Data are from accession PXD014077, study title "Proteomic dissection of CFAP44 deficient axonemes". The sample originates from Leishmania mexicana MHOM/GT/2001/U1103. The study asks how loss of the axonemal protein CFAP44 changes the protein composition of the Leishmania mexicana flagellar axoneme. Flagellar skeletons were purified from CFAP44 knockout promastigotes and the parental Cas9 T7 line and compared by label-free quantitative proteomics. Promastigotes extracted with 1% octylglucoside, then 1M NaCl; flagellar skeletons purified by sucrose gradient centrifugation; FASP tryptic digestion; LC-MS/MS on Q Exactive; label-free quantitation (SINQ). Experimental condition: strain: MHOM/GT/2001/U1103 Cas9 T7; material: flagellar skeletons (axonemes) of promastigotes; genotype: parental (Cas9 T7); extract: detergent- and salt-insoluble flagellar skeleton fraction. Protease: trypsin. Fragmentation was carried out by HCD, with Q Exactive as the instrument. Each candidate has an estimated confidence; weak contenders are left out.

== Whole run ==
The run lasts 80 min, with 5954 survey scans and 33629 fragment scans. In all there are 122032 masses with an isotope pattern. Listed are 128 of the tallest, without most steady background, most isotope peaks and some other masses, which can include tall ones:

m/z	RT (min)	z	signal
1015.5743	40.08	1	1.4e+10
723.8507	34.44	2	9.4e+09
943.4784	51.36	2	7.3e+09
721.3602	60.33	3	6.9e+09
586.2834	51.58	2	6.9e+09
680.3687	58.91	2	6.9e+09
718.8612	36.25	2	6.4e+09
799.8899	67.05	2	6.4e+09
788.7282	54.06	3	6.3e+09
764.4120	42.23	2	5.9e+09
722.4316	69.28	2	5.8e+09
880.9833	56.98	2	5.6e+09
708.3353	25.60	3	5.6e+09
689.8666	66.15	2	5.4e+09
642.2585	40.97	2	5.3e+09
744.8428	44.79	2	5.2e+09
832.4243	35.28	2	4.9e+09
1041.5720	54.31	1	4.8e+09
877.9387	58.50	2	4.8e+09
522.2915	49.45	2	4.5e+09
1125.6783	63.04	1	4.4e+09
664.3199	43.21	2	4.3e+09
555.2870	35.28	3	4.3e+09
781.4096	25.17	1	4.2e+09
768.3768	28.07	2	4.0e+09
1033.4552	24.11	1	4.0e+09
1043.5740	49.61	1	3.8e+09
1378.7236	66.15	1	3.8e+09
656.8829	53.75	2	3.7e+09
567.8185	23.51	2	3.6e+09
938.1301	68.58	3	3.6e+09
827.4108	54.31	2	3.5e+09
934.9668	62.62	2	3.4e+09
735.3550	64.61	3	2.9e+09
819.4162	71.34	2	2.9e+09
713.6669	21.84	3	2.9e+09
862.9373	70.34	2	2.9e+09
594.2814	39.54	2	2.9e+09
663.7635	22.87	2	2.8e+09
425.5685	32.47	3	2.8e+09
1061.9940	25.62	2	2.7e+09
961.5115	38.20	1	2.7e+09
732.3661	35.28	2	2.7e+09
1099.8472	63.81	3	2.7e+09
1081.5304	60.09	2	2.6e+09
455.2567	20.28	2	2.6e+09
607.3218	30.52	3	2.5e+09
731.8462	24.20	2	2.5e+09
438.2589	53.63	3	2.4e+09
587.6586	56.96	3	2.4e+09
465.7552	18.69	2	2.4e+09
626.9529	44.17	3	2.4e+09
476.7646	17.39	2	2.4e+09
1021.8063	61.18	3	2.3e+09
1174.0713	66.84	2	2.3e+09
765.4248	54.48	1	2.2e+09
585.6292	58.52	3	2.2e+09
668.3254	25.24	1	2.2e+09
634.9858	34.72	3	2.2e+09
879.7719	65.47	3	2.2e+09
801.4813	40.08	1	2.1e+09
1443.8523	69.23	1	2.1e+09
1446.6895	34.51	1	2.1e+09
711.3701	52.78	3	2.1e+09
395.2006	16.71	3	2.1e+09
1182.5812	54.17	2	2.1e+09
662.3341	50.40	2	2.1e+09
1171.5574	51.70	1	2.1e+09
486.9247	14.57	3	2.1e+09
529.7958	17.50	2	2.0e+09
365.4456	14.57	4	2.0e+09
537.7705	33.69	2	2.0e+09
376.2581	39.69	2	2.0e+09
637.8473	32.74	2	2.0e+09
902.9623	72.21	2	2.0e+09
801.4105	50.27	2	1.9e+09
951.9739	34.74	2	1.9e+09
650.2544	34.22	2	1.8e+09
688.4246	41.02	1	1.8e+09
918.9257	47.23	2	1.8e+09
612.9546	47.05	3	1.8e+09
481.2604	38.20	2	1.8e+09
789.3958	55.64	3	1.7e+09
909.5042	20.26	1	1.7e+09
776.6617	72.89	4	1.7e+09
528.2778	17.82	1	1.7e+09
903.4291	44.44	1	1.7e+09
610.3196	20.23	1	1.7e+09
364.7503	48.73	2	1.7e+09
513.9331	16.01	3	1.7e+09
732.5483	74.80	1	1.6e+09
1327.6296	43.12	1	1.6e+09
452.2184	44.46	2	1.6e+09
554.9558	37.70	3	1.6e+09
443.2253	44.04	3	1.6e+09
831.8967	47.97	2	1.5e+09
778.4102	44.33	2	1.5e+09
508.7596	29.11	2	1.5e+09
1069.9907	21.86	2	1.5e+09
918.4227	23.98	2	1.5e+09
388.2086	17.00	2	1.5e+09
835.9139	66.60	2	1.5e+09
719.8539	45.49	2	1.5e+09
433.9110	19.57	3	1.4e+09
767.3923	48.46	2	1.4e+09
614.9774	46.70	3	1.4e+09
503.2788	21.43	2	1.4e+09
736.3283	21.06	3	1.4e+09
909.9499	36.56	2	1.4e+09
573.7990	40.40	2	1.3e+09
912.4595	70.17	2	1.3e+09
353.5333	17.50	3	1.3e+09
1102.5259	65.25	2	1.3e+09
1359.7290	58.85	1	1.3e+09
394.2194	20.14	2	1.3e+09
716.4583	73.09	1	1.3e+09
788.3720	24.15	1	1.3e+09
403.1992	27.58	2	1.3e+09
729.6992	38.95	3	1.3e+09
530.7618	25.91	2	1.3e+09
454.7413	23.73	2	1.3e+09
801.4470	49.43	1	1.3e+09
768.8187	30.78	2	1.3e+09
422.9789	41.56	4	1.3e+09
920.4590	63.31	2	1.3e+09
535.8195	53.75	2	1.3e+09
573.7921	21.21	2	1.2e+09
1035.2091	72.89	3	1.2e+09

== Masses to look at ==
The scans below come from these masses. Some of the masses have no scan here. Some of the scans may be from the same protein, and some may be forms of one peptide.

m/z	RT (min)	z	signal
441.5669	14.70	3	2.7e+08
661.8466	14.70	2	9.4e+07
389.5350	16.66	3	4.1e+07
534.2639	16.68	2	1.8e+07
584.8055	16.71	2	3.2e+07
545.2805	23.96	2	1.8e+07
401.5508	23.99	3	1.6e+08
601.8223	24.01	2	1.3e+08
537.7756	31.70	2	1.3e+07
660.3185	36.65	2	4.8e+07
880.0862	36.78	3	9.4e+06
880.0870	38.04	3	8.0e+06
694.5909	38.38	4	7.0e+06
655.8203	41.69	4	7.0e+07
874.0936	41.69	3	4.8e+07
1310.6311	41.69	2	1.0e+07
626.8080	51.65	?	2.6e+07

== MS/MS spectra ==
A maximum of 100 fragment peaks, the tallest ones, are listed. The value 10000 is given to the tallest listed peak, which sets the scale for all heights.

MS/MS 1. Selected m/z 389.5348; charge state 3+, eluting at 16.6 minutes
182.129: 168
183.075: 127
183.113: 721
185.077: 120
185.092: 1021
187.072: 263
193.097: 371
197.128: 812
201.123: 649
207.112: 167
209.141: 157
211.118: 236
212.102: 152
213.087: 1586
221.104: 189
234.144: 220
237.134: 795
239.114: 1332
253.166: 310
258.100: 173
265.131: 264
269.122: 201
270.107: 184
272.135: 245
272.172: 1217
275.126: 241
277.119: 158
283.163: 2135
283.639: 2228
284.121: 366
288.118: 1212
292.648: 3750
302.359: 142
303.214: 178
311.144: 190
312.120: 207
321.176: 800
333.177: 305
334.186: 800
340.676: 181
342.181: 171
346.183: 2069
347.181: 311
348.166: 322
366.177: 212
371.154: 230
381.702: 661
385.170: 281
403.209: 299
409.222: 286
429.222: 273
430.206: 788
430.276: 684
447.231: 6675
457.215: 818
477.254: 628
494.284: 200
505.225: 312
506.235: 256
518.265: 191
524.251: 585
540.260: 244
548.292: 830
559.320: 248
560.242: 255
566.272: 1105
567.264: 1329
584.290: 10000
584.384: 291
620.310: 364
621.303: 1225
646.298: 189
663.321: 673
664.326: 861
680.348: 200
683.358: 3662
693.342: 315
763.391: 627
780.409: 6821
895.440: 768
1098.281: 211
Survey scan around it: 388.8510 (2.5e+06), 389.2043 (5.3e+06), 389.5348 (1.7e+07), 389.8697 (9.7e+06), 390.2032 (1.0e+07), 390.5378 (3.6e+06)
Fragment assignments:
- 346.183: y(3)+
- 447.231: y(4)+
- 584.290: y(5)+
- 292.648: y(5)++
- 683.358: y(6)+
- 342.181: y(6)++
- 780.409: y(7)+
- 895.440: y(8)+
- 201.123: b(2)+
- 272.135: y(2)-NH3+
- 429.222: y(4)-H2O+
- 430.206: y(4)-NH3+
- 567.264: y(5)-NH3+
- 333.177: y(6)-H2O++
- 763.391: y(7)-NH3+
- 381.702: y(7)-H2O++
- 183.113: b(2)-H2O+
- 185.092: internal DP-CO
- 187.072: internal AD
- 197.128: internal PV
- 209.141: internal VH-CO
- 211.118: internal HT-CO
- 213.087: internal DP
- 221.104: internal HT-H2O
- 237.134: internal VH
- 239.114: internal HT
- 270.107: internal TAD-H2O
- 284.121: internal ADP
- 288.118: internal TAD
- 334.186: internal PVH
- 385.170: internal TADP
Peptide: VTADPVHTGNR (confidence 99%)
Source protein: Uncharacterized protein (LMXM_31_0360, E9B2F7)

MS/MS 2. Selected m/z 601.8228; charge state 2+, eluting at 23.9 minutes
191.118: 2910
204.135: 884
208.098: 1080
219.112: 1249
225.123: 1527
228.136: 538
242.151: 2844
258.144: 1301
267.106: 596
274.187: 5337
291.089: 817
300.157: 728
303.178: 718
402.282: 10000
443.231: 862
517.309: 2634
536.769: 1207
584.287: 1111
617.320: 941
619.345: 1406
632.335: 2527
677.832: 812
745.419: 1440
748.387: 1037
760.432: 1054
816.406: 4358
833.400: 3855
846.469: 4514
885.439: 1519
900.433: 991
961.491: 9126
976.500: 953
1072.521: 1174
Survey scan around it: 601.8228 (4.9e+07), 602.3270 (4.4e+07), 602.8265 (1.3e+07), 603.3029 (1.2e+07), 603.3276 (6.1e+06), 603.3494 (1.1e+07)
Fragment assignments:
- 402.282: y(3)+
- 517.309: y(4)+
- 632.335: y(5)+
- 745.419: y(6)+
- 846.469: y(7)+
- 961.491: y(8)+
- 242.151: b(2)+
- 900.433: b(8)+
- 1072.521: y(9)-NH3+
- 536.769: y(9)-NH3++
- 225.123: b(2)-NH3+
Peptide: LQDTLDDVRK (confidence 99%)
Source protein: Uncharacterized protein (LMXM_31_0360, E9B2F7)

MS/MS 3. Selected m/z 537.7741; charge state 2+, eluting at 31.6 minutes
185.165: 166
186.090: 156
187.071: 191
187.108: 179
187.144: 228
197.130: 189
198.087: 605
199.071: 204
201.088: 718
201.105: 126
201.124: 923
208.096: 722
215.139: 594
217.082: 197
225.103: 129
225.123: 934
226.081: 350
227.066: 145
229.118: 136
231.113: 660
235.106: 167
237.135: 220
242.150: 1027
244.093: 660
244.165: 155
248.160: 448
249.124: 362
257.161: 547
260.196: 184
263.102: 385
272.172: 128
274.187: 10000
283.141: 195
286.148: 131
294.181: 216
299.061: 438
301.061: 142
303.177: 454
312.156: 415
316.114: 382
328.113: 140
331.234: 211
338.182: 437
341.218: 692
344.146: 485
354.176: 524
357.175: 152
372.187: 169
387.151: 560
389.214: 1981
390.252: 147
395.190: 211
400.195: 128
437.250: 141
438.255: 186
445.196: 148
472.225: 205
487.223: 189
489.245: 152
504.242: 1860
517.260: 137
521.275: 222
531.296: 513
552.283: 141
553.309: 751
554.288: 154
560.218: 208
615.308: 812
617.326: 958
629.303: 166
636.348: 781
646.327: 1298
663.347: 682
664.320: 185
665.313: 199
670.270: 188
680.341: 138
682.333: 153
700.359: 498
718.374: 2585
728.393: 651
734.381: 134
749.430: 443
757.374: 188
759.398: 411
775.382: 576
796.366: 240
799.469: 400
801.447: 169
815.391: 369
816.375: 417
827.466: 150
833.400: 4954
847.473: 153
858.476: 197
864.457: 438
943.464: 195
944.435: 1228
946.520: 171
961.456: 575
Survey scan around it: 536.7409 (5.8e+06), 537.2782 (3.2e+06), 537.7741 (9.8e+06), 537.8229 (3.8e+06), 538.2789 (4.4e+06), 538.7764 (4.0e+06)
Relative to scan 2, this peptide measures about 128.10 Da lighter. Shared peaks include that scan's b(2)+. Shifted by that mass: scan 2's y(3)+ to 274.187 (y(2)+ here), y(4)+ to 389.214 (y(3)+ here), y(5)+ to 504.242 (y(4)+ here), y(6)+ to 617.326 (y(5)+ here), y(7)+ to 718.374 (y(6)+ here).
Fragment assignments:
- 274.187: y(2)+
- 389.214: y(3)+
- 504.242: y(4)+
- 617.326: y(5)+
- 718.374: y(6)+
- 833.400: y(7)+
- 961.456: y(8)+
- 242.150: b(2)+
- 357.175: b(3)+
- 257.161: y(2)-NH3+
- 372.187: y(3)-NH3+
- 700.359: y(6)-H2O+
- 815.391: y(7)-H2O+
- 816.375: y(7)-NH3+
- 944.435: y(8)-NH3+
- 472.225: y(8)-H2O++
- 225.123: b(2)-NH3+
- 187.144: internal TL-CO
- 197.130: internal TL-H2O
- 199.071: internal DT-H2O
- 201.124: internal LD-CO
- 215.139: internal TL
- 217.082: internal DT
- 229.118: internal LD
- 244.093: internal QD
- 344.146: internal LDD
Peptide: LQDTLDDVR (confidence 99%)
Source protein: Uncharacterized protein (LMXM_31_0360, E9B2F7)

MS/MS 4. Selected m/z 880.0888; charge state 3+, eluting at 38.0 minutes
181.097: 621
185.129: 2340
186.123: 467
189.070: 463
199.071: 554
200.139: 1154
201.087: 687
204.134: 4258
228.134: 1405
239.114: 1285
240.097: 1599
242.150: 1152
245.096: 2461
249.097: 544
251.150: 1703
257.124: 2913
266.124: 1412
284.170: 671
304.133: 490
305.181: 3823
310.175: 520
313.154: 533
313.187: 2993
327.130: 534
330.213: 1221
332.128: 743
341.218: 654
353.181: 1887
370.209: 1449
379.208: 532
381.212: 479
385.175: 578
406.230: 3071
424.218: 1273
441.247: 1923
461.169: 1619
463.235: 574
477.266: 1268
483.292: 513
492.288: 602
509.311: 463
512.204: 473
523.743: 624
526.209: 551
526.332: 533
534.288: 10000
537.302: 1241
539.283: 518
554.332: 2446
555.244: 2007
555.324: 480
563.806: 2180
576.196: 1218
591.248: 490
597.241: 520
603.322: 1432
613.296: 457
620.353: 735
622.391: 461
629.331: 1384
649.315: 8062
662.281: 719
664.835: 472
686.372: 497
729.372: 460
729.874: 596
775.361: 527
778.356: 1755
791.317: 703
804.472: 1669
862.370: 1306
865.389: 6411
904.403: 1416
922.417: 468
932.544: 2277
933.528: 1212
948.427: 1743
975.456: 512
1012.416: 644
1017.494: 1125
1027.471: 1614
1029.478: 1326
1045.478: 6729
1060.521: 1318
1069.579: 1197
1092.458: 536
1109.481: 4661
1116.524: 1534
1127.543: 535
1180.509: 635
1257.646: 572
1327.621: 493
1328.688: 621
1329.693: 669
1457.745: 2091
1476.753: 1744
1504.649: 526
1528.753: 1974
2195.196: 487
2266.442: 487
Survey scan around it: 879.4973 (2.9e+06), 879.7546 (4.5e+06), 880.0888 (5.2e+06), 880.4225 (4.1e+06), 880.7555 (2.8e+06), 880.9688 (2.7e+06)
Fragment assignments:
- 204.134: y(2)+
- 305.181: y(3)+
- 406.230: y(4)+
- 477.266: y(5)+
- 534.288: y(6)+
- 649.315: y(7)+
- 778.356: y(8)+
- 865.389: y(9)+
- 1012.416: y(10)+
- 1109.481: y(11)+
- 555.244: y(11)++
- 1180.509: y(12)+
- 185.129: b(2)+
- 313.187: b(3)+
- 441.247: b(4)+
- 554.332: b(5)+
- 804.472: b(7)+
- 932.544: b(8)+
- 1069.579: b(9)+
- 563.806: b(10)++
- 1257.646: b(11)+
- 629.331: b(11)++
- 1328.688: b(12)+
- 1457.745: b(13)+
- 729.372: b(13)++
- 1528.753: b(14)+
- 1116.524: b(21)++
- 186.123: y(2)-H2O+
- 948.427: y(10)-CH4SO+
- 1045.478: y(11)-CH4SO+
- 1092.458: y(11)-NH3+
- 1504.649: y(16)-CH4SO+
- 424.218: b(4)-NH3+
- 537.302: b(5)-NH3+
- 526.332: a(5)+
- 189.070: internal GM
- 201.087: internal AE
- 242.150: internal LQ
- 245.096: internal PM[Oxidation]
- 251.150: internal LH
- 257.124: internal QQ
- 266.124: internal HQ
- 332.128: internal MAE
- 370.209: internal LQQ
- 379.208: internal LHQ
- 461.169: internal PM[Oxidation]SE
- 483.292: internal LQQL
- 576.196: internal PM[Oxidation]SEN[Deamidated]
- 729.874: b(13)++ M+1
- 1329.693: b(12)+ M+1
Peptide: ALQQLLHQHGMAEAPM[Oxidation]SEN[Deamidated]GATTGK selected as M+1 (confidence 90%)
Source protein: Uncharacterized protein (LMXM_31_0360, E9B2F7)

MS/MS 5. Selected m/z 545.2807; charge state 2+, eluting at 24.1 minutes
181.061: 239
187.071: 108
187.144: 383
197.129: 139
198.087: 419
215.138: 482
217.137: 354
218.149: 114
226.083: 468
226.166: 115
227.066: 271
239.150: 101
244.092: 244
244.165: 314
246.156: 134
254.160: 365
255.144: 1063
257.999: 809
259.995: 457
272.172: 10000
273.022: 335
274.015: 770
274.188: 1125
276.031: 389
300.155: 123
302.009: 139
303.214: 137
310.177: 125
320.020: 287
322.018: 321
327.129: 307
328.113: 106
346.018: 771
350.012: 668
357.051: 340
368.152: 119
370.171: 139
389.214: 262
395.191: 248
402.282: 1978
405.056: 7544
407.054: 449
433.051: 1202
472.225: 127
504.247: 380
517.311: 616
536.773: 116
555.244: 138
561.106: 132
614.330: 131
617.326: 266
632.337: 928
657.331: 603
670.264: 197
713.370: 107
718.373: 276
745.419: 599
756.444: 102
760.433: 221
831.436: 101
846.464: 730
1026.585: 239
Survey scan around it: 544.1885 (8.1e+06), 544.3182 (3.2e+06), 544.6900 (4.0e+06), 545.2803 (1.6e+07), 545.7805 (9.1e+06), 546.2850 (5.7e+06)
Relative to scan 2, this peptide measures about 113.08 Da lighter. Shared peaks include that scan's y(3)+, y(4)+, y(5)+, y(6)+ and y(7)+.
Fragment assignments:
- 303.214: y(2)+
- 402.282: y(3)+
- 517.311: y(4)+
- 632.337: y(5)+
- 745.419: y(6)+
- 846.464: y(7)+
- 244.092: b(2)+
- 472.225: b(8)++
- 614.330: y(5)-H2O+
- 226.083: b(2)-H2O+
- 227.066: b(2)-NH3+
- 327.129: b(3)-H2O+
- 328.113: b(3)-NH3+
- 555.244: b(5)-H2O+
- 670.264: b(6)-H2O+
- 536.773: p-NH3++
Peptide: QDTLDDVRK (confidence 99%)
Source protein: Uncharacterized protein (LMXM_31_0360, E9B2F7)

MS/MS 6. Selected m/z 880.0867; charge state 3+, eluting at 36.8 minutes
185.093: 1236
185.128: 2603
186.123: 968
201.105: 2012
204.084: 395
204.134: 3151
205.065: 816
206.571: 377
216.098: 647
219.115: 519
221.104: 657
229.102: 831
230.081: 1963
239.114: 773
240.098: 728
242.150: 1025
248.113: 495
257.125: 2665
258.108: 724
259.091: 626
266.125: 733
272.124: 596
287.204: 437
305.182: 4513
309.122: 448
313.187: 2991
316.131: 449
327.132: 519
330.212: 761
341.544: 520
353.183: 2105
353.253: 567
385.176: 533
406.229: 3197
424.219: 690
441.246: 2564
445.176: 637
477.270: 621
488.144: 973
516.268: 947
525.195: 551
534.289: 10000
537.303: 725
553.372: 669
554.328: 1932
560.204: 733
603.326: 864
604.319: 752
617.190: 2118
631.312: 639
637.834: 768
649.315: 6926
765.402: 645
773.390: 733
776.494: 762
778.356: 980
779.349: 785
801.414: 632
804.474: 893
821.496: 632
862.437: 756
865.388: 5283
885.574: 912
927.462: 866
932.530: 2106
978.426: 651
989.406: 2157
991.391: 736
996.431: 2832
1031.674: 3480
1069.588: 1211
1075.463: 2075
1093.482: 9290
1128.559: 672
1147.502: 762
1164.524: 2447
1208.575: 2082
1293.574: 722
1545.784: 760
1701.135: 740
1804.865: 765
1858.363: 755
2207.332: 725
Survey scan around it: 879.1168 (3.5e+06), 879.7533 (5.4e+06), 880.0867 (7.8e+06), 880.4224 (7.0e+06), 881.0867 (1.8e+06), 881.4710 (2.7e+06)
Fragment assignments:
- 204.134: y(2)+
- 305.182: y(3)+
- 406.229: y(4)+
- 477.270: y(5)+
- 534.289: y(6)+
- 649.315: y(7)+
- 778.356: y(8)+
- 865.388: y(9)+
- 996.431: y(10)+
- 1093.482: y(11)+
- 1164.524: y(12)+
- 185.128: b(2)+
- 313.187: b(3)+
- 441.246: b(4)+
- 554.328: b(5)+
- 804.474: b(7)+
- 932.530: b(8)+
- 1069.588: b(9)+
- 186.123: y(2)-H2O+
- 978.426: y(10)-H2O+
- 1075.463: y(11)-H2O+
- 1147.502: y(12)-NH3+
- 424.219: b(4)-NH3+
- 537.303: b(5)-NH3+
- 201.105: internal PM-CO
- 205.065: internal GM[Oxidation]
- 229.102: internal PM
- 242.150: internal LQ
- 257.125: internal QQ
- 266.125: internal HQ
- 272.124: internal AEA
- 316.131: internal PMS
- 445.176: internal PMSE
- 516.268: internal LHQH
- 560.204: internal PMSEN[Deamidated]
Peptide: ALQQLLHQHGM[Oxidation]AEAPMSEN[Deamidated]GATTGK selected as M+1 (confidence 90%)
Source protein: Uncharacterized protein (LMXM_31_0360, E9B2F7)

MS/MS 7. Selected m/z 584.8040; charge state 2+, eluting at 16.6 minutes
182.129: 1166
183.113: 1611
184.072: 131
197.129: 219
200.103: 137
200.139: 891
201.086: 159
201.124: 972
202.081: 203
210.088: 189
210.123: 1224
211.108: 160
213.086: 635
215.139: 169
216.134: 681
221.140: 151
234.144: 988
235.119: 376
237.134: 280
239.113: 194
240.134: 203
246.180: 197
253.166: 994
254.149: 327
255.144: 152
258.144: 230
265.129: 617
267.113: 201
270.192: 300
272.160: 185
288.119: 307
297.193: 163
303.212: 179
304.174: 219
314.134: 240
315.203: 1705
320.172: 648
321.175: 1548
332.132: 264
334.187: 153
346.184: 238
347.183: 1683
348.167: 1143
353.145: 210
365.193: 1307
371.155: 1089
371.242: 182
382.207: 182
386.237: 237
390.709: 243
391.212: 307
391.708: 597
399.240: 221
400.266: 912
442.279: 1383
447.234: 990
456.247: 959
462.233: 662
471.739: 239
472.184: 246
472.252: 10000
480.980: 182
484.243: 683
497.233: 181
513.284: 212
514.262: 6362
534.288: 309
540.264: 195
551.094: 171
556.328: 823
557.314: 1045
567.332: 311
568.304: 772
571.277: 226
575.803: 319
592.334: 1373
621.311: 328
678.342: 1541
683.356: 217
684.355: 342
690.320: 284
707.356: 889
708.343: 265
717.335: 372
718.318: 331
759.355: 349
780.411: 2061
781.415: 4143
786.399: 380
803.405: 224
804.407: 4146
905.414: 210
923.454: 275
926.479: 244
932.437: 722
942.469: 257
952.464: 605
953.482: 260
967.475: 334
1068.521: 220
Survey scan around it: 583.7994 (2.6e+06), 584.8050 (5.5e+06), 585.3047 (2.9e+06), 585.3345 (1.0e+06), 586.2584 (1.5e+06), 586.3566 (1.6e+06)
Fragment assignments:
- 346.184: y(3)+
- 447.234: y(4)+
- 683.356: y(6)+
- 780.411: y(7)+
- 390.709: y(7)++
- 201.124: b(2)+
- 272.160: b(3)+
- 484.243: b(5)+
- 183.113: b(2)-H2O+
- 254.149: b(3)-H2O+
- 803.405: b(8)-H2O+
- 456.247: a(5)+
- 391.212: y(7)++ M+1
- 684.355: y(6)+ M+1
- 781.415: y(7)+ M+1
- 804.407: b(8)-H2O+ M+1
Peptide: VTADPVHTGNR selected as M+2 (confidence 50%)
Source protein: Uncharacterized protein (LMXM_31_0360, E9B2F7), if the peptide is right

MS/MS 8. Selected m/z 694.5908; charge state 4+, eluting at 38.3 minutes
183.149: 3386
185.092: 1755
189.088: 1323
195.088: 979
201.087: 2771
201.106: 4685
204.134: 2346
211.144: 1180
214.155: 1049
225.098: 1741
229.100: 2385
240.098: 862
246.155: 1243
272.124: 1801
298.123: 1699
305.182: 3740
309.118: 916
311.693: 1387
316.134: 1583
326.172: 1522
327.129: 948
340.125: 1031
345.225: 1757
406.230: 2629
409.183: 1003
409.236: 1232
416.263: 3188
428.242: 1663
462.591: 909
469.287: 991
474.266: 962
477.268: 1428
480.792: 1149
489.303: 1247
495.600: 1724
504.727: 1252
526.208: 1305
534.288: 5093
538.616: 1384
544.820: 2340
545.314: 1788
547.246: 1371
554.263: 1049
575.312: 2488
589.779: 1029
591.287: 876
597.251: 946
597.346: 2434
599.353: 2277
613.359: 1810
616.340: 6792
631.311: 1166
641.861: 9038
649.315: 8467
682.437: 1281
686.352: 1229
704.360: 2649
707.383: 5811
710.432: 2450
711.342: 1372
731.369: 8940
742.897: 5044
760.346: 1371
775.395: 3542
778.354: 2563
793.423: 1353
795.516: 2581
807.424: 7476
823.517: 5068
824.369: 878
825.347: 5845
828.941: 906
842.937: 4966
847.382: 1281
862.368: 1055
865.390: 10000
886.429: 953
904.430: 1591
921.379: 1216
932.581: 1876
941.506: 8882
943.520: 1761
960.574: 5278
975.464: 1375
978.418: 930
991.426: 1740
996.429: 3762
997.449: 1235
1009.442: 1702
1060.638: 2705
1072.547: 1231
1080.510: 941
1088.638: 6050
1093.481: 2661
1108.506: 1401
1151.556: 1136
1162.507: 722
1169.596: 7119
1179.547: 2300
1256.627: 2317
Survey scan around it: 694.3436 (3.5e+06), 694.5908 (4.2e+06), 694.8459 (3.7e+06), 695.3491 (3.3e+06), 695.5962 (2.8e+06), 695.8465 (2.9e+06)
Fragment assignments:
- 204.134: y(2)+
- 305.182: y(3)+
- 406.230: y(4)+
- 477.268: y(5)+
- 534.288: y(6)+
- 631.311: y(7)+
- 760.346: y(8)+
- 847.382: y(9)+
- 1162.507: y(12)+
- 469.287: b(4)+
- 597.346: b(5)+
- 710.432: b(6)+
- 823.517: b(7)+
- 960.574: b(8)+
- 480.792: b(8)++
- 1088.638: b(9)+
- 544.820: b(9)++
- 409.236: b(10)+++
- 641.861: b(11)++
- 428.242: b(11)+++
- 707.383: b(12)++
- 742.897: b(13)++
- 495.600: b(13)+++
- 807.424: b(14)++
- 538.616: b(14)+++
- 842.937: b(15)++
- 682.437: a(6)+
- 795.516: a(7)+
- 932.581: a(8)+
- 1060.638: a(9)+
- 272.124: internal AEA
- 316.134: internal APM[Oxidation]
- 327.129: internal N[Ammonia-loss]GAT
Peptide: RALQQLLHQHGMAEAPM[Oxidation]SEN[Ammonia-loss]GATTGK (confidence 75%)
Source protein: Uncharacterized protein (LMXM_31_0360, E9B2F7), if the peptide is right

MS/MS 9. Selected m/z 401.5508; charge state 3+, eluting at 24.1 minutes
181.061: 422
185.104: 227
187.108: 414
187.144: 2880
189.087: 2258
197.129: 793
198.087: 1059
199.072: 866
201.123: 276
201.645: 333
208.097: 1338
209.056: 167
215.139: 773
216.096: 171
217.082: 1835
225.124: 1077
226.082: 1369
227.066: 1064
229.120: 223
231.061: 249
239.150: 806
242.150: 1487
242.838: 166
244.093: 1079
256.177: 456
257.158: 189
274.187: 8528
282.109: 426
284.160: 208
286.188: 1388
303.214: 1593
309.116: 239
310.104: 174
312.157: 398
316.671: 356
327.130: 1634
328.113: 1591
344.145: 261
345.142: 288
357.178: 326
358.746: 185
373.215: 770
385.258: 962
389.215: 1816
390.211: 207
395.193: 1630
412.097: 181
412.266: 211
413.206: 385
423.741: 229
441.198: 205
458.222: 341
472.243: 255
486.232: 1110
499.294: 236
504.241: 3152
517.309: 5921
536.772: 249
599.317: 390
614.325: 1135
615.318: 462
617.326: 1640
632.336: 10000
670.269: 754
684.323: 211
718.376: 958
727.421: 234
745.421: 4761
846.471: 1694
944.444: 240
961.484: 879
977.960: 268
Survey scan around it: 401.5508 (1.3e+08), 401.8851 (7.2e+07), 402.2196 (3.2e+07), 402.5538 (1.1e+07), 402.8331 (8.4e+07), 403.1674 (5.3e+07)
The same neutral mass as scan 2, at another charge and at about the same time. Shared peaks include scan 2's b(2)+, y(4)+, y(5)+, y(6)+, y(7)+ and y(8)+.
Fragment assignments:
- 303.214: y(2)+
- 201.645: y(3)++
- 517.309: y(4)+
- 632.336: y(5)+
- 316.671: y(5)++
- 745.421: y(6)+
- 373.215: y(6)++
- 846.471: y(7)+
- 423.741: y(7)++
- 961.484: y(8)+
- 242.150: b(2)+
- 357.178: b(3)+
- 458.222: b(4)+
- 286.188: y(2)-NH3+
- 385.258: y(3)-NH3+
- 499.294: y(4)-H2O+
- 614.325: y(5)-H2O+
- 615.318: y(5)-NH3+
- 472.243: y(8)-H2O++
- 536.772: y(9)-NH3++
- 225.124: b(2)-NH3+
- 441.198: b(4)-NH3+
- 187.144: internal TL-CO
- 189.087: internal DT-CO
- 197.129: internal TL-H2O
- 199.072: internal DT-H2O
- 201.123: internal LD-CO
- 215.139: internal TL
- 216.096: internal QD-CO
- 217.082: internal DT
- 229.120: internal LD
- 231.061: internal DD
- 244.093: internal QD
- 256.177: internal VR
- 327.130: internal QDT-H2O
- 344.145: internal LDD
- 345.142: internal QDT
- 486.232: internal DDVR
Peptide: LQDTLDDVRK (confidence 99%)
Source protein: Uncharacterized protein (LMXM_31_0360, E9B2F7)

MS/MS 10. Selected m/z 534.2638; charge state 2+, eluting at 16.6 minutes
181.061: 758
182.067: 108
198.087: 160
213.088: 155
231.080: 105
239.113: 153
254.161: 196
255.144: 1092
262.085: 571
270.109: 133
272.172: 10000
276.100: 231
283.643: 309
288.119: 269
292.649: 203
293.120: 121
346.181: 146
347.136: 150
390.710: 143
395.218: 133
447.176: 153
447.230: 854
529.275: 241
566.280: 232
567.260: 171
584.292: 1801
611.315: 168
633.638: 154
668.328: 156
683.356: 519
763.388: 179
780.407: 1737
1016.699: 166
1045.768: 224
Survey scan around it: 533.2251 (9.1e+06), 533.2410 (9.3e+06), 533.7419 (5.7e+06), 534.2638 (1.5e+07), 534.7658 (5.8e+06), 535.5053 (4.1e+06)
Relative to scan 1, the neutral mass is about 99.07 Da lighter. Recurring here: scan 1's y(3)+, y(4)+, y(5)+, y(5)++, y(6)+ and y(7)+.
Fragment assignments:
- 346.181: y(3)+
- 447.230: y(4)+
- 584.292: y(5)+
- 292.649: y(5)++
- 683.356: y(6)+
- 780.407: y(7)+
- 390.710: y(7)++
- 288.119: b(3)+
- 566.280: y(5)-H2O+
- 567.260: y(5)-NH3+
- 283.643: y(5)-H2O++
- 763.388: y(7)-NH3+
- 270.109: b(3)-H2O+
Peptide: TADPVHTGNR (confidence 99%)
Source protein: Uncharacterized protein (LMXM_31_0360, E9B2F7)

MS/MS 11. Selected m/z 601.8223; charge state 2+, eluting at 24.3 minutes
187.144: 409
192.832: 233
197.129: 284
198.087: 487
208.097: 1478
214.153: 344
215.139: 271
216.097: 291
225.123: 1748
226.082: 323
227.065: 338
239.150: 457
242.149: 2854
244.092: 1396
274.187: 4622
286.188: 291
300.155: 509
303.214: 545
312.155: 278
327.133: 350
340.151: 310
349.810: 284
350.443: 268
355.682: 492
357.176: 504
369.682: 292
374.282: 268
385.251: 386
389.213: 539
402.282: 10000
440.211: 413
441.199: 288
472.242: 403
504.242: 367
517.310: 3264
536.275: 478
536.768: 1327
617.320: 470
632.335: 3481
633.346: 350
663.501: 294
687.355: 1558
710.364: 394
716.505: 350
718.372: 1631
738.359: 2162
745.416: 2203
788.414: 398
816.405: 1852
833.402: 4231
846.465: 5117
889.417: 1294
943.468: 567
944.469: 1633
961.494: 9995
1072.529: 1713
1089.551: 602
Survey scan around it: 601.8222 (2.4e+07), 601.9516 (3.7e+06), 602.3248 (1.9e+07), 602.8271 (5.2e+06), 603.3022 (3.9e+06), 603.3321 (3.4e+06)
Same neutral mass as scan 9, in a different charge state and at about the same time. The peaks in common include that scan's b(2)+, b(3)+, y(2)+, y(4)+, y(5)+, y(6)+, y(7)+ and y(8)+.
Fragment assignments:
- 303.214: y(2)+
- 402.282: y(3)+
- 517.310: y(4)+
- 632.335: y(5)+
- 745.416: y(6)+
- 846.465: y(7)+
- 961.494: y(8)+
- 1089.551: y(9)+
- 242.149: b(2)+
- 357.176: b(3)+
- 286.188: y(2)-NH3+
- 385.251: y(3)-NH3+
- 944.469: y(8)-NH3+
- 472.242: y(8)-H2O++
- 1072.529: y(9)-NH3+
- 536.275: y(9)-H2O++
- 536.768: y(9)-NH3++
- 225.123: b(2)-NH3+
- 340.151: b(3)-NH3+
- 440.211: b(4)-H2O+
- 441.199: b(4)-NH3+
- 214.153: a(2)+
- 187.144: internal TL-CO
- 197.129: internal TL-H2O
- 215.139: internal TL
- 216.097: internal QD-CO
- 244.092: internal QD
Peptide: LQDTLDDVRK (confidence 99%)
Source protein: Uncharacterized protein (LMXM_31_0360, E9B2F7)

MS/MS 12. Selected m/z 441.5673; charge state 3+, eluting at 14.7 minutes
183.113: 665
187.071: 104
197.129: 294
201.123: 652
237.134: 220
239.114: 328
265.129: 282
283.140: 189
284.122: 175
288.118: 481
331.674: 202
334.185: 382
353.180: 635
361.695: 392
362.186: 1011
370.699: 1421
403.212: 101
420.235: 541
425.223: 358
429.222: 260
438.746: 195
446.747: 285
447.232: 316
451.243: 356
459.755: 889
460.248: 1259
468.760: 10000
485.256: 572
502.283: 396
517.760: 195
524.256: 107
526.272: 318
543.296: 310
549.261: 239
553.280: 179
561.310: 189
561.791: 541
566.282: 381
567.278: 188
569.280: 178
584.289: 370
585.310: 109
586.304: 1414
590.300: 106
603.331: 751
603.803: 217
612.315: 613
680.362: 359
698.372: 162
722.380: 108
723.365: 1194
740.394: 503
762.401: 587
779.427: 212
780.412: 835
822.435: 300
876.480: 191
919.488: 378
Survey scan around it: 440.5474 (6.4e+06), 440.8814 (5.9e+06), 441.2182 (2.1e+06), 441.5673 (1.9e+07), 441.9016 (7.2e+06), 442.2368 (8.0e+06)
Relative to scan 1, the neutral mass is about 156.10 Da heavier. Shared peaks include that scan's b(2)+. Moved by the same mass, divided by the ion's charge: that scan's y(3)+ to 502.283 (y(4)+ here), y(4)+ to 603.331 (y(5)+ here), y(5)+ to 740.394 (y(6)+ here), y(5)++ to 370.699 (y(6)++ here), y(6)++ to 420.235 (y(7)++ here).
Fragment assignments:
- 502.283: y(4)+
- 603.331: y(5)+
- 740.394: y(6)+
- 370.699: y(6)++
- 420.235: y(7)++
- 468.760: y(8)++
- 526.272: y(9)++
- 561.791: y(10)++
- 612.315: y(11)++
- 201.123: b(2)+
- 485.256: y(4)-NH3+
- 586.304: y(5)-NH3+
- 722.380: y(6)-H2O+
- 723.365: y(6)-NH3+
- 361.695: y(6)-H2O++
- 362.186: y(6)-NH3++
- 822.435: y(7)-NH3+
- 919.488: y(8)-NH3+
- 459.755: y(8)-H2O++
- 460.248: y(8)-NH3++
- 517.760: y(9)-NH3++
- 553.280: y(10)-NH3++
- 603.803: y(11)-NH3++
- 183.113: b(2)-H2O+
- 566.282: b(11)-NH3++
- 187.071: internal AD
- 197.129: internal PV
- 237.134: internal VH
- 239.114: internal HT
- 284.122: internal ADP
- 288.118: internal TAD
- 334.185: internal PVH
- 429.222: internal TGNR
Peptide: VTADPVHTGNRR (confidence 99%)
Source protein: Uncharacterized protein (LMXM_31_0360, E9B2F7)

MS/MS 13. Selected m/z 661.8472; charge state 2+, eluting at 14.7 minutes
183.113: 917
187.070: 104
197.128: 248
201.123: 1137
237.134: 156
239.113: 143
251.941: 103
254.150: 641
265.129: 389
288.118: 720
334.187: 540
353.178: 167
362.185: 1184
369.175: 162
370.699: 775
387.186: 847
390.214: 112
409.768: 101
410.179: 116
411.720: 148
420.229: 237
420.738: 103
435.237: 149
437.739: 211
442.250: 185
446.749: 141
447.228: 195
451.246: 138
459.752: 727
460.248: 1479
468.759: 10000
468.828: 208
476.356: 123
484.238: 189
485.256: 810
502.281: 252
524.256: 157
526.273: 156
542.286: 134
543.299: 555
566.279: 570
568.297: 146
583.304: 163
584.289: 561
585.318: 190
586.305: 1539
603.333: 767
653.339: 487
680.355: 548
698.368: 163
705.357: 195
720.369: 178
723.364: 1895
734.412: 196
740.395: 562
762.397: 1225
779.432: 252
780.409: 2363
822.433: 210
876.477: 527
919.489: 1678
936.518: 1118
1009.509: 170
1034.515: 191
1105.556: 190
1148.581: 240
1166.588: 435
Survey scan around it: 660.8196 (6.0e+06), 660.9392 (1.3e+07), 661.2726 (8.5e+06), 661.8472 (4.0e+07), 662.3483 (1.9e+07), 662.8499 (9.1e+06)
Same neutral mass as scan 12, in a different charge state and at about the same time. Shared peaks include scan 12's b(2)+, y(4)+, y(5)+, y(6)+, y(6)++, y(7)++, y(8)++ and y(9)++.
Fragment assignments:
- 502.281: y(4)+
- 603.333: y(5)+
- 740.395: y(6)+
- 370.699: y(6)++
- 420.229: y(7)++
- 936.518: y(8)+
- 468.759: y(8)++
- 526.273: y(9)++
- 201.123: b(2)+
- 387.186: b(4)+
- 484.238: b(5)+
- 583.304: b(6)+
- 720.369: b(7)+
- 1148.581: b(11)+
- 485.256: y(4)-NH3+
- 585.318: y(5)-H2O+
- 586.305: y(5)-NH3+
- 723.364: y(6)-NH3+
- 362.185: y(6)-NH3++
- 822.433: y(7)-NH3+
- 411.720: y(7)-NH3++
- 919.489: y(8)-NH3+
- 459.752: y(8)-H2O++
- 460.248: y(8)-NH3++
- 1034.515: y(9)-NH3+
- 1105.556: y(10)-NH3+
- 183.113: b(2)-H2O+
- 254.150: b(3)-H2O+
- 369.175: b(4)-H2O+
- 566.279: b(11)-NH3++
- 653.339: p-NH3++
- 187.070: internal AD
- 197.128: internal PV
- 237.134: internal VH
- 239.113: internal HT
- 288.118: internal TAD
- 334.187: internal PVH
- 410.179: internal HTGN
- 435.237: internal PVHT
Peptide: VTADPVHTGNRR (confidence 99%)
Source protein: Uncharacterized protein (LMXM_31_0360, E9B2F7)

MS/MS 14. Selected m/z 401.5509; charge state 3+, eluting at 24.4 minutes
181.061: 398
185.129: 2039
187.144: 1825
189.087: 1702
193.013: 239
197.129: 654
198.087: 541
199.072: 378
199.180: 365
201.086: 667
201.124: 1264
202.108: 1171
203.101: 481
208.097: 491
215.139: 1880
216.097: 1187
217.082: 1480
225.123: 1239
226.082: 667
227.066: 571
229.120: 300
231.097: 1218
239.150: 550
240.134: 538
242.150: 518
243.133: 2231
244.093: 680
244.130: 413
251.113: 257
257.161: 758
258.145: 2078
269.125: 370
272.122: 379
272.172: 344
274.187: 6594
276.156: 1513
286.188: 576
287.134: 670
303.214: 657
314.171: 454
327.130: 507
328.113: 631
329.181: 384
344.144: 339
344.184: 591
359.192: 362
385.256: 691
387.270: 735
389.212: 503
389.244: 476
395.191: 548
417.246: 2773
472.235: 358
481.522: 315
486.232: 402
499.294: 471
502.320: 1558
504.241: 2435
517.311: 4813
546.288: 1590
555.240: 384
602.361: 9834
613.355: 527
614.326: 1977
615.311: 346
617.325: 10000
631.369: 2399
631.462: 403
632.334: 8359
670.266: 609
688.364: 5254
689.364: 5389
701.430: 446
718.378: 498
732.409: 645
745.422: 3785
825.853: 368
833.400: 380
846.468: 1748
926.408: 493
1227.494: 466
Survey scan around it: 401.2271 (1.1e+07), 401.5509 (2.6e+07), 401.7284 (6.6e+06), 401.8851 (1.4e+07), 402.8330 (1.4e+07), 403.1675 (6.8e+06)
The same neutral mass as scan 2, at another charge and at about the same time. Shared peaks include that scan's b(2)+, y(4)+, y(5)+, y(6)+ and y(7)+.
Fragment assignments:
- 303.214: y(2)+
- 517.311: y(4)+
- 632.334: y(5)+
- 745.422: y(6)+
- 846.468: y(7)+
- 242.150: b(2)+
- 286.188: y(2)-NH3+
- 385.256: y(3)-NH3+
- 499.294: y(4)-H2O+
- 614.326: y(5)-H2O+
- 615.311: y(5)-NH3+
- 225.123: b(2)-NH3+
- 329.181: a(3)+
- 344.144: internal LDD
- 486.232: internal DDVR
Peptide: LQDTLDDVRK (confidence 99%)
Source protein: Uncharacterized protein (LMXM_31_0360, E9B2F7)

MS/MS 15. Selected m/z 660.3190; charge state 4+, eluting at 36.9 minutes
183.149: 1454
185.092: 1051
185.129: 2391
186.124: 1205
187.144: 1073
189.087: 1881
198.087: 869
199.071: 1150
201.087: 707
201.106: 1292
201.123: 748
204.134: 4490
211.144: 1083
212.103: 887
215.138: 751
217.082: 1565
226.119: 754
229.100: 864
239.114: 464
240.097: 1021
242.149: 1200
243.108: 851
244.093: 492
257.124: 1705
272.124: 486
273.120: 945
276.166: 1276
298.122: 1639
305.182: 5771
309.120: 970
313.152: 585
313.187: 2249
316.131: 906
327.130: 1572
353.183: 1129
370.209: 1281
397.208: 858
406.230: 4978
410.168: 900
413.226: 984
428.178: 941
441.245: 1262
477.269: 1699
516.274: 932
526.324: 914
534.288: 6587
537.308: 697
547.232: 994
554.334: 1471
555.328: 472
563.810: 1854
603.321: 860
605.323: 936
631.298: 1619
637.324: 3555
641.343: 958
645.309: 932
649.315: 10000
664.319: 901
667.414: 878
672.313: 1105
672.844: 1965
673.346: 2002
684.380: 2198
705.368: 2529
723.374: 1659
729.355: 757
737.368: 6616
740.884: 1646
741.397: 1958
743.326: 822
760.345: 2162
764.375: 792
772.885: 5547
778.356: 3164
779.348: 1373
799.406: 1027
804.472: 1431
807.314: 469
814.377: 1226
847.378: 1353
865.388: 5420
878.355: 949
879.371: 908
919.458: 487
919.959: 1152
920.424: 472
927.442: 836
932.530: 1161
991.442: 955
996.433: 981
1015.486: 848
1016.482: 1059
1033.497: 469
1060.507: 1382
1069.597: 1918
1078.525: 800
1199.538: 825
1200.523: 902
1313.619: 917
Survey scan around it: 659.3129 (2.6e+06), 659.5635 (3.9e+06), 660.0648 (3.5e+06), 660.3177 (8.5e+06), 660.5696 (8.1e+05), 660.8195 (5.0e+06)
Fragment assignments:
- 204.134: y(2)+
- 305.182: y(3)+
- 406.230: y(4)+
- 477.269: y(5)+
- 534.288: y(6)+
- 649.315: y(7)+
- 778.356: y(8)+
- 865.388: y(9)+
- 996.433: y(10)+
- 185.129: b(2)+
- 313.187: b(3)+
- 441.245: b(4)+
- 554.334: b(5)+
- 667.414: b(6)+
- 804.472: b(7)+
- 932.530: b(8)+
- 1069.597: b(9)+
- 563.810: b(10)++
- 637.324: b(11)++
- 672.844: b(12)++
- 737.368: b(13)++
- 772.885: b(14)++
- 186.124: y(2)-H2O+
- 516.274: y(6)-H2O+
- 760.345: y(8)-H2O+
- 847.378: y(9)-H2O+
- 537.308: b(5)-NH3+
- 764.375: b(14)-NH3++
- 189.087: internal SE-CO
- 199.071: internal SE-H2O
- 201.087: internal AE
- 201.106: internal PM-CO
- 217.082: internal SE
- 229.100: internal PM
- 242.149: internal LQ
- 244.093: internal N[Deamidated]GA
- 257.124: internal QQ
- 272.124: internal AEA
- 298.122: internal PMS-H2O
- 316.131: internal PMS
- 370.209: internal LQQ
- 673.346: b(12)++ M+1
Peptide: ALQQLLHQHGM[Oxidation]AEAPMSEN[Deamidated]GATTGK selected as M+1 (confidence 90%)
Source protein: Uncharacterized protein (LMXM_31_0360, E9B2F7)

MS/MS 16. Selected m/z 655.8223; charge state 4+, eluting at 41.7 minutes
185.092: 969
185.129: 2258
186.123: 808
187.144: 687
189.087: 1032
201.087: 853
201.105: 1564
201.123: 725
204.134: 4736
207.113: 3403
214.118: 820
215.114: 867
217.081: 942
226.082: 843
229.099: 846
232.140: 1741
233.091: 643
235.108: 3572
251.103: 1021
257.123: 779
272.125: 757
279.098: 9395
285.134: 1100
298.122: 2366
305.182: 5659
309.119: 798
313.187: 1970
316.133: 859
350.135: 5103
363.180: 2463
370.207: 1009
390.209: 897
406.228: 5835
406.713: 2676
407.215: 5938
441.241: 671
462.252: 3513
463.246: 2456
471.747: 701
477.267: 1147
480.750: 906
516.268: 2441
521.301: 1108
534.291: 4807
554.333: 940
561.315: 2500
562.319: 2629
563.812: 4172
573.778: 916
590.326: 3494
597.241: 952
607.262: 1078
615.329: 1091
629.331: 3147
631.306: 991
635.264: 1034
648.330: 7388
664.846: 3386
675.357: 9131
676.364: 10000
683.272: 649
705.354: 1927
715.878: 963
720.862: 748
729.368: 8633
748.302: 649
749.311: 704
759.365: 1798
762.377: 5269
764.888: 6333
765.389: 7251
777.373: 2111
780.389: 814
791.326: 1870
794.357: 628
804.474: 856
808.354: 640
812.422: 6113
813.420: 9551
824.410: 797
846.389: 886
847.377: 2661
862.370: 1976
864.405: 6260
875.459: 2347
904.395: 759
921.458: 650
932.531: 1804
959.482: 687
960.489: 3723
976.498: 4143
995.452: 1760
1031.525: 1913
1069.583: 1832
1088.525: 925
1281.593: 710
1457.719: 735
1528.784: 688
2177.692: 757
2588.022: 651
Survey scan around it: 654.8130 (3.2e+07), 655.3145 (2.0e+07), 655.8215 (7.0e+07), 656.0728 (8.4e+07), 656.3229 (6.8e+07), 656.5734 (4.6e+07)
Fragment assignments:
- 204.134: y(2)+
- 305.182: y(3)+
- 406.228: y(4)+
- 477.267: y(5)+
- 534.291: y(6)+
- 648.330: y(7)+
- 777.373: y(8)+
- 864.405: y(9)+
- 995.452: y(10)+
- 185.129: b(2)+
- 313.187: b(3)+
- 441.241: b(4)+
- 554.333: b(5)+
- 804.474: b(7)+
- 932.531: b(8)+
- 1069.583: b(9)+
- 563.812: b(10)++
- 629.331: b(11)++
- 664.846: b(12)++
- 1457.719: b(13)+
- 729.368: b(13)++
- 1528.784: b(14)+
- 764.888: b(14)++
- 813.420: b(15)++
- 186.123: y(2)-H2O+
- 631.306: y(7)-NH3+
- 759.365: y(8)-H2O+
- 846.389: y(9)-H2O+
- 847.377: y(9)-NH3+
- 720.862: b(13)-NH3++
- 272.125: internal AEA
- 298.122: internal PMS-H2O
- 316.133: internal PMS
- 370.207: internal LQQ
- 516.268: internal LHQH
- 765.389: b(14)++ M+1
Peptide: ALQQLLHQHGMAEAPMSENGATTGK (confidence 99%)
Source protein: Uncharacterized protein (LMXM_31_0360, E9B2F7)
Probably co-isolated: YDAFHNVVMGR, 2+, precursor 654.81. Ions: y(2)+ 232.140, b(2)+ 279.098, b(3)+ 350.135, y(3)+ 363.180, y(4)+ 462.252, y(5)+ 561.315, y(6)+ 675.357, b(6)+ 748.302, y(7)+ 812.422, y(8)+ 959.482

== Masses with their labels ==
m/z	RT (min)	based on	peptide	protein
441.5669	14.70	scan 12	VTADPVHTGNRR	Uncharacterized protein (E9B2F7)
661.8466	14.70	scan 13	VTADPVHTGNRR	Uncharacterized protein (E9B2F7)
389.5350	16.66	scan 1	VTADPVHTGNR	Uncharacterized protein (E9B2F7)
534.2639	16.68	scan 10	TADPVHTGNR	Uncharacterized protein (E9B2F7)
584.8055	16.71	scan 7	VTADPVHTGNR selected as M+2 (uncertain)	Uncharacterized protein (E9B2F7), if the peptide is right
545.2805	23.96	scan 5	QDTLDDVRK	Uncharacterized protein (E9B2F7)
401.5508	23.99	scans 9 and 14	LQDTLDDVRK	Uncharacterized protein (E9B2F7)
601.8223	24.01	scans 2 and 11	LQDTLDDVRK	Uncharacterized protein (E9B2F7)
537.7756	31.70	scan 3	LQDTLDDVR	Uncharacterized protein (E9B2F7)
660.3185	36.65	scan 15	ALQQLLHQHGM[Oxidation]AEAPMSEN[Deamidated]GATTGK selected as M+1	Uncharacterized protein (E9B2F7)
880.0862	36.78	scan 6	ALQQLLHQHGM[Oxidation]AEAPMSEN[Deamidated]GATTGK selected as M+1	Uncharacterized protein (E9B2F7)
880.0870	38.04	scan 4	ALQQLLHQHGMAEAPM[Oxidation]SEN[Deamidated]GATTGK selected as M+1	Uncharacterized protein (E9B2F7)
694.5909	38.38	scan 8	RALQQLLHQHGMAEAPM[Oxidation]SEN[Ammonia-loss]GATTGK (uncertain)	Uncharacterized protein (E9B2F7), if the peptide is right
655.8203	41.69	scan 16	ALQQLLHQHGMAEAPMSENGATTGK	Uncharacterized protein (E9B2F7)
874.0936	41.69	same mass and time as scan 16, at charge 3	ALQQLLHQHGMAEAPMSENGATTGK	Uncharacterized protein (E9B2F7)
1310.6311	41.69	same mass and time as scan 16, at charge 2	ALQQLLHQHGMAEAPMSENGATTGK	Uncharacterized protein (E9B2F7)
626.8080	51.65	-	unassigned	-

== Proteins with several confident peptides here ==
- Scans 1, 2, 3, 4, 5, 6, 9, 10, 11, 12, 13, 14, 15 and 16: 7 peptides of Uncharacterized protein (LMXM_31_0360, E9B2F7). These scans cover residues 229-275 of its 366 residues. Scans 7 and 8 may belong here too.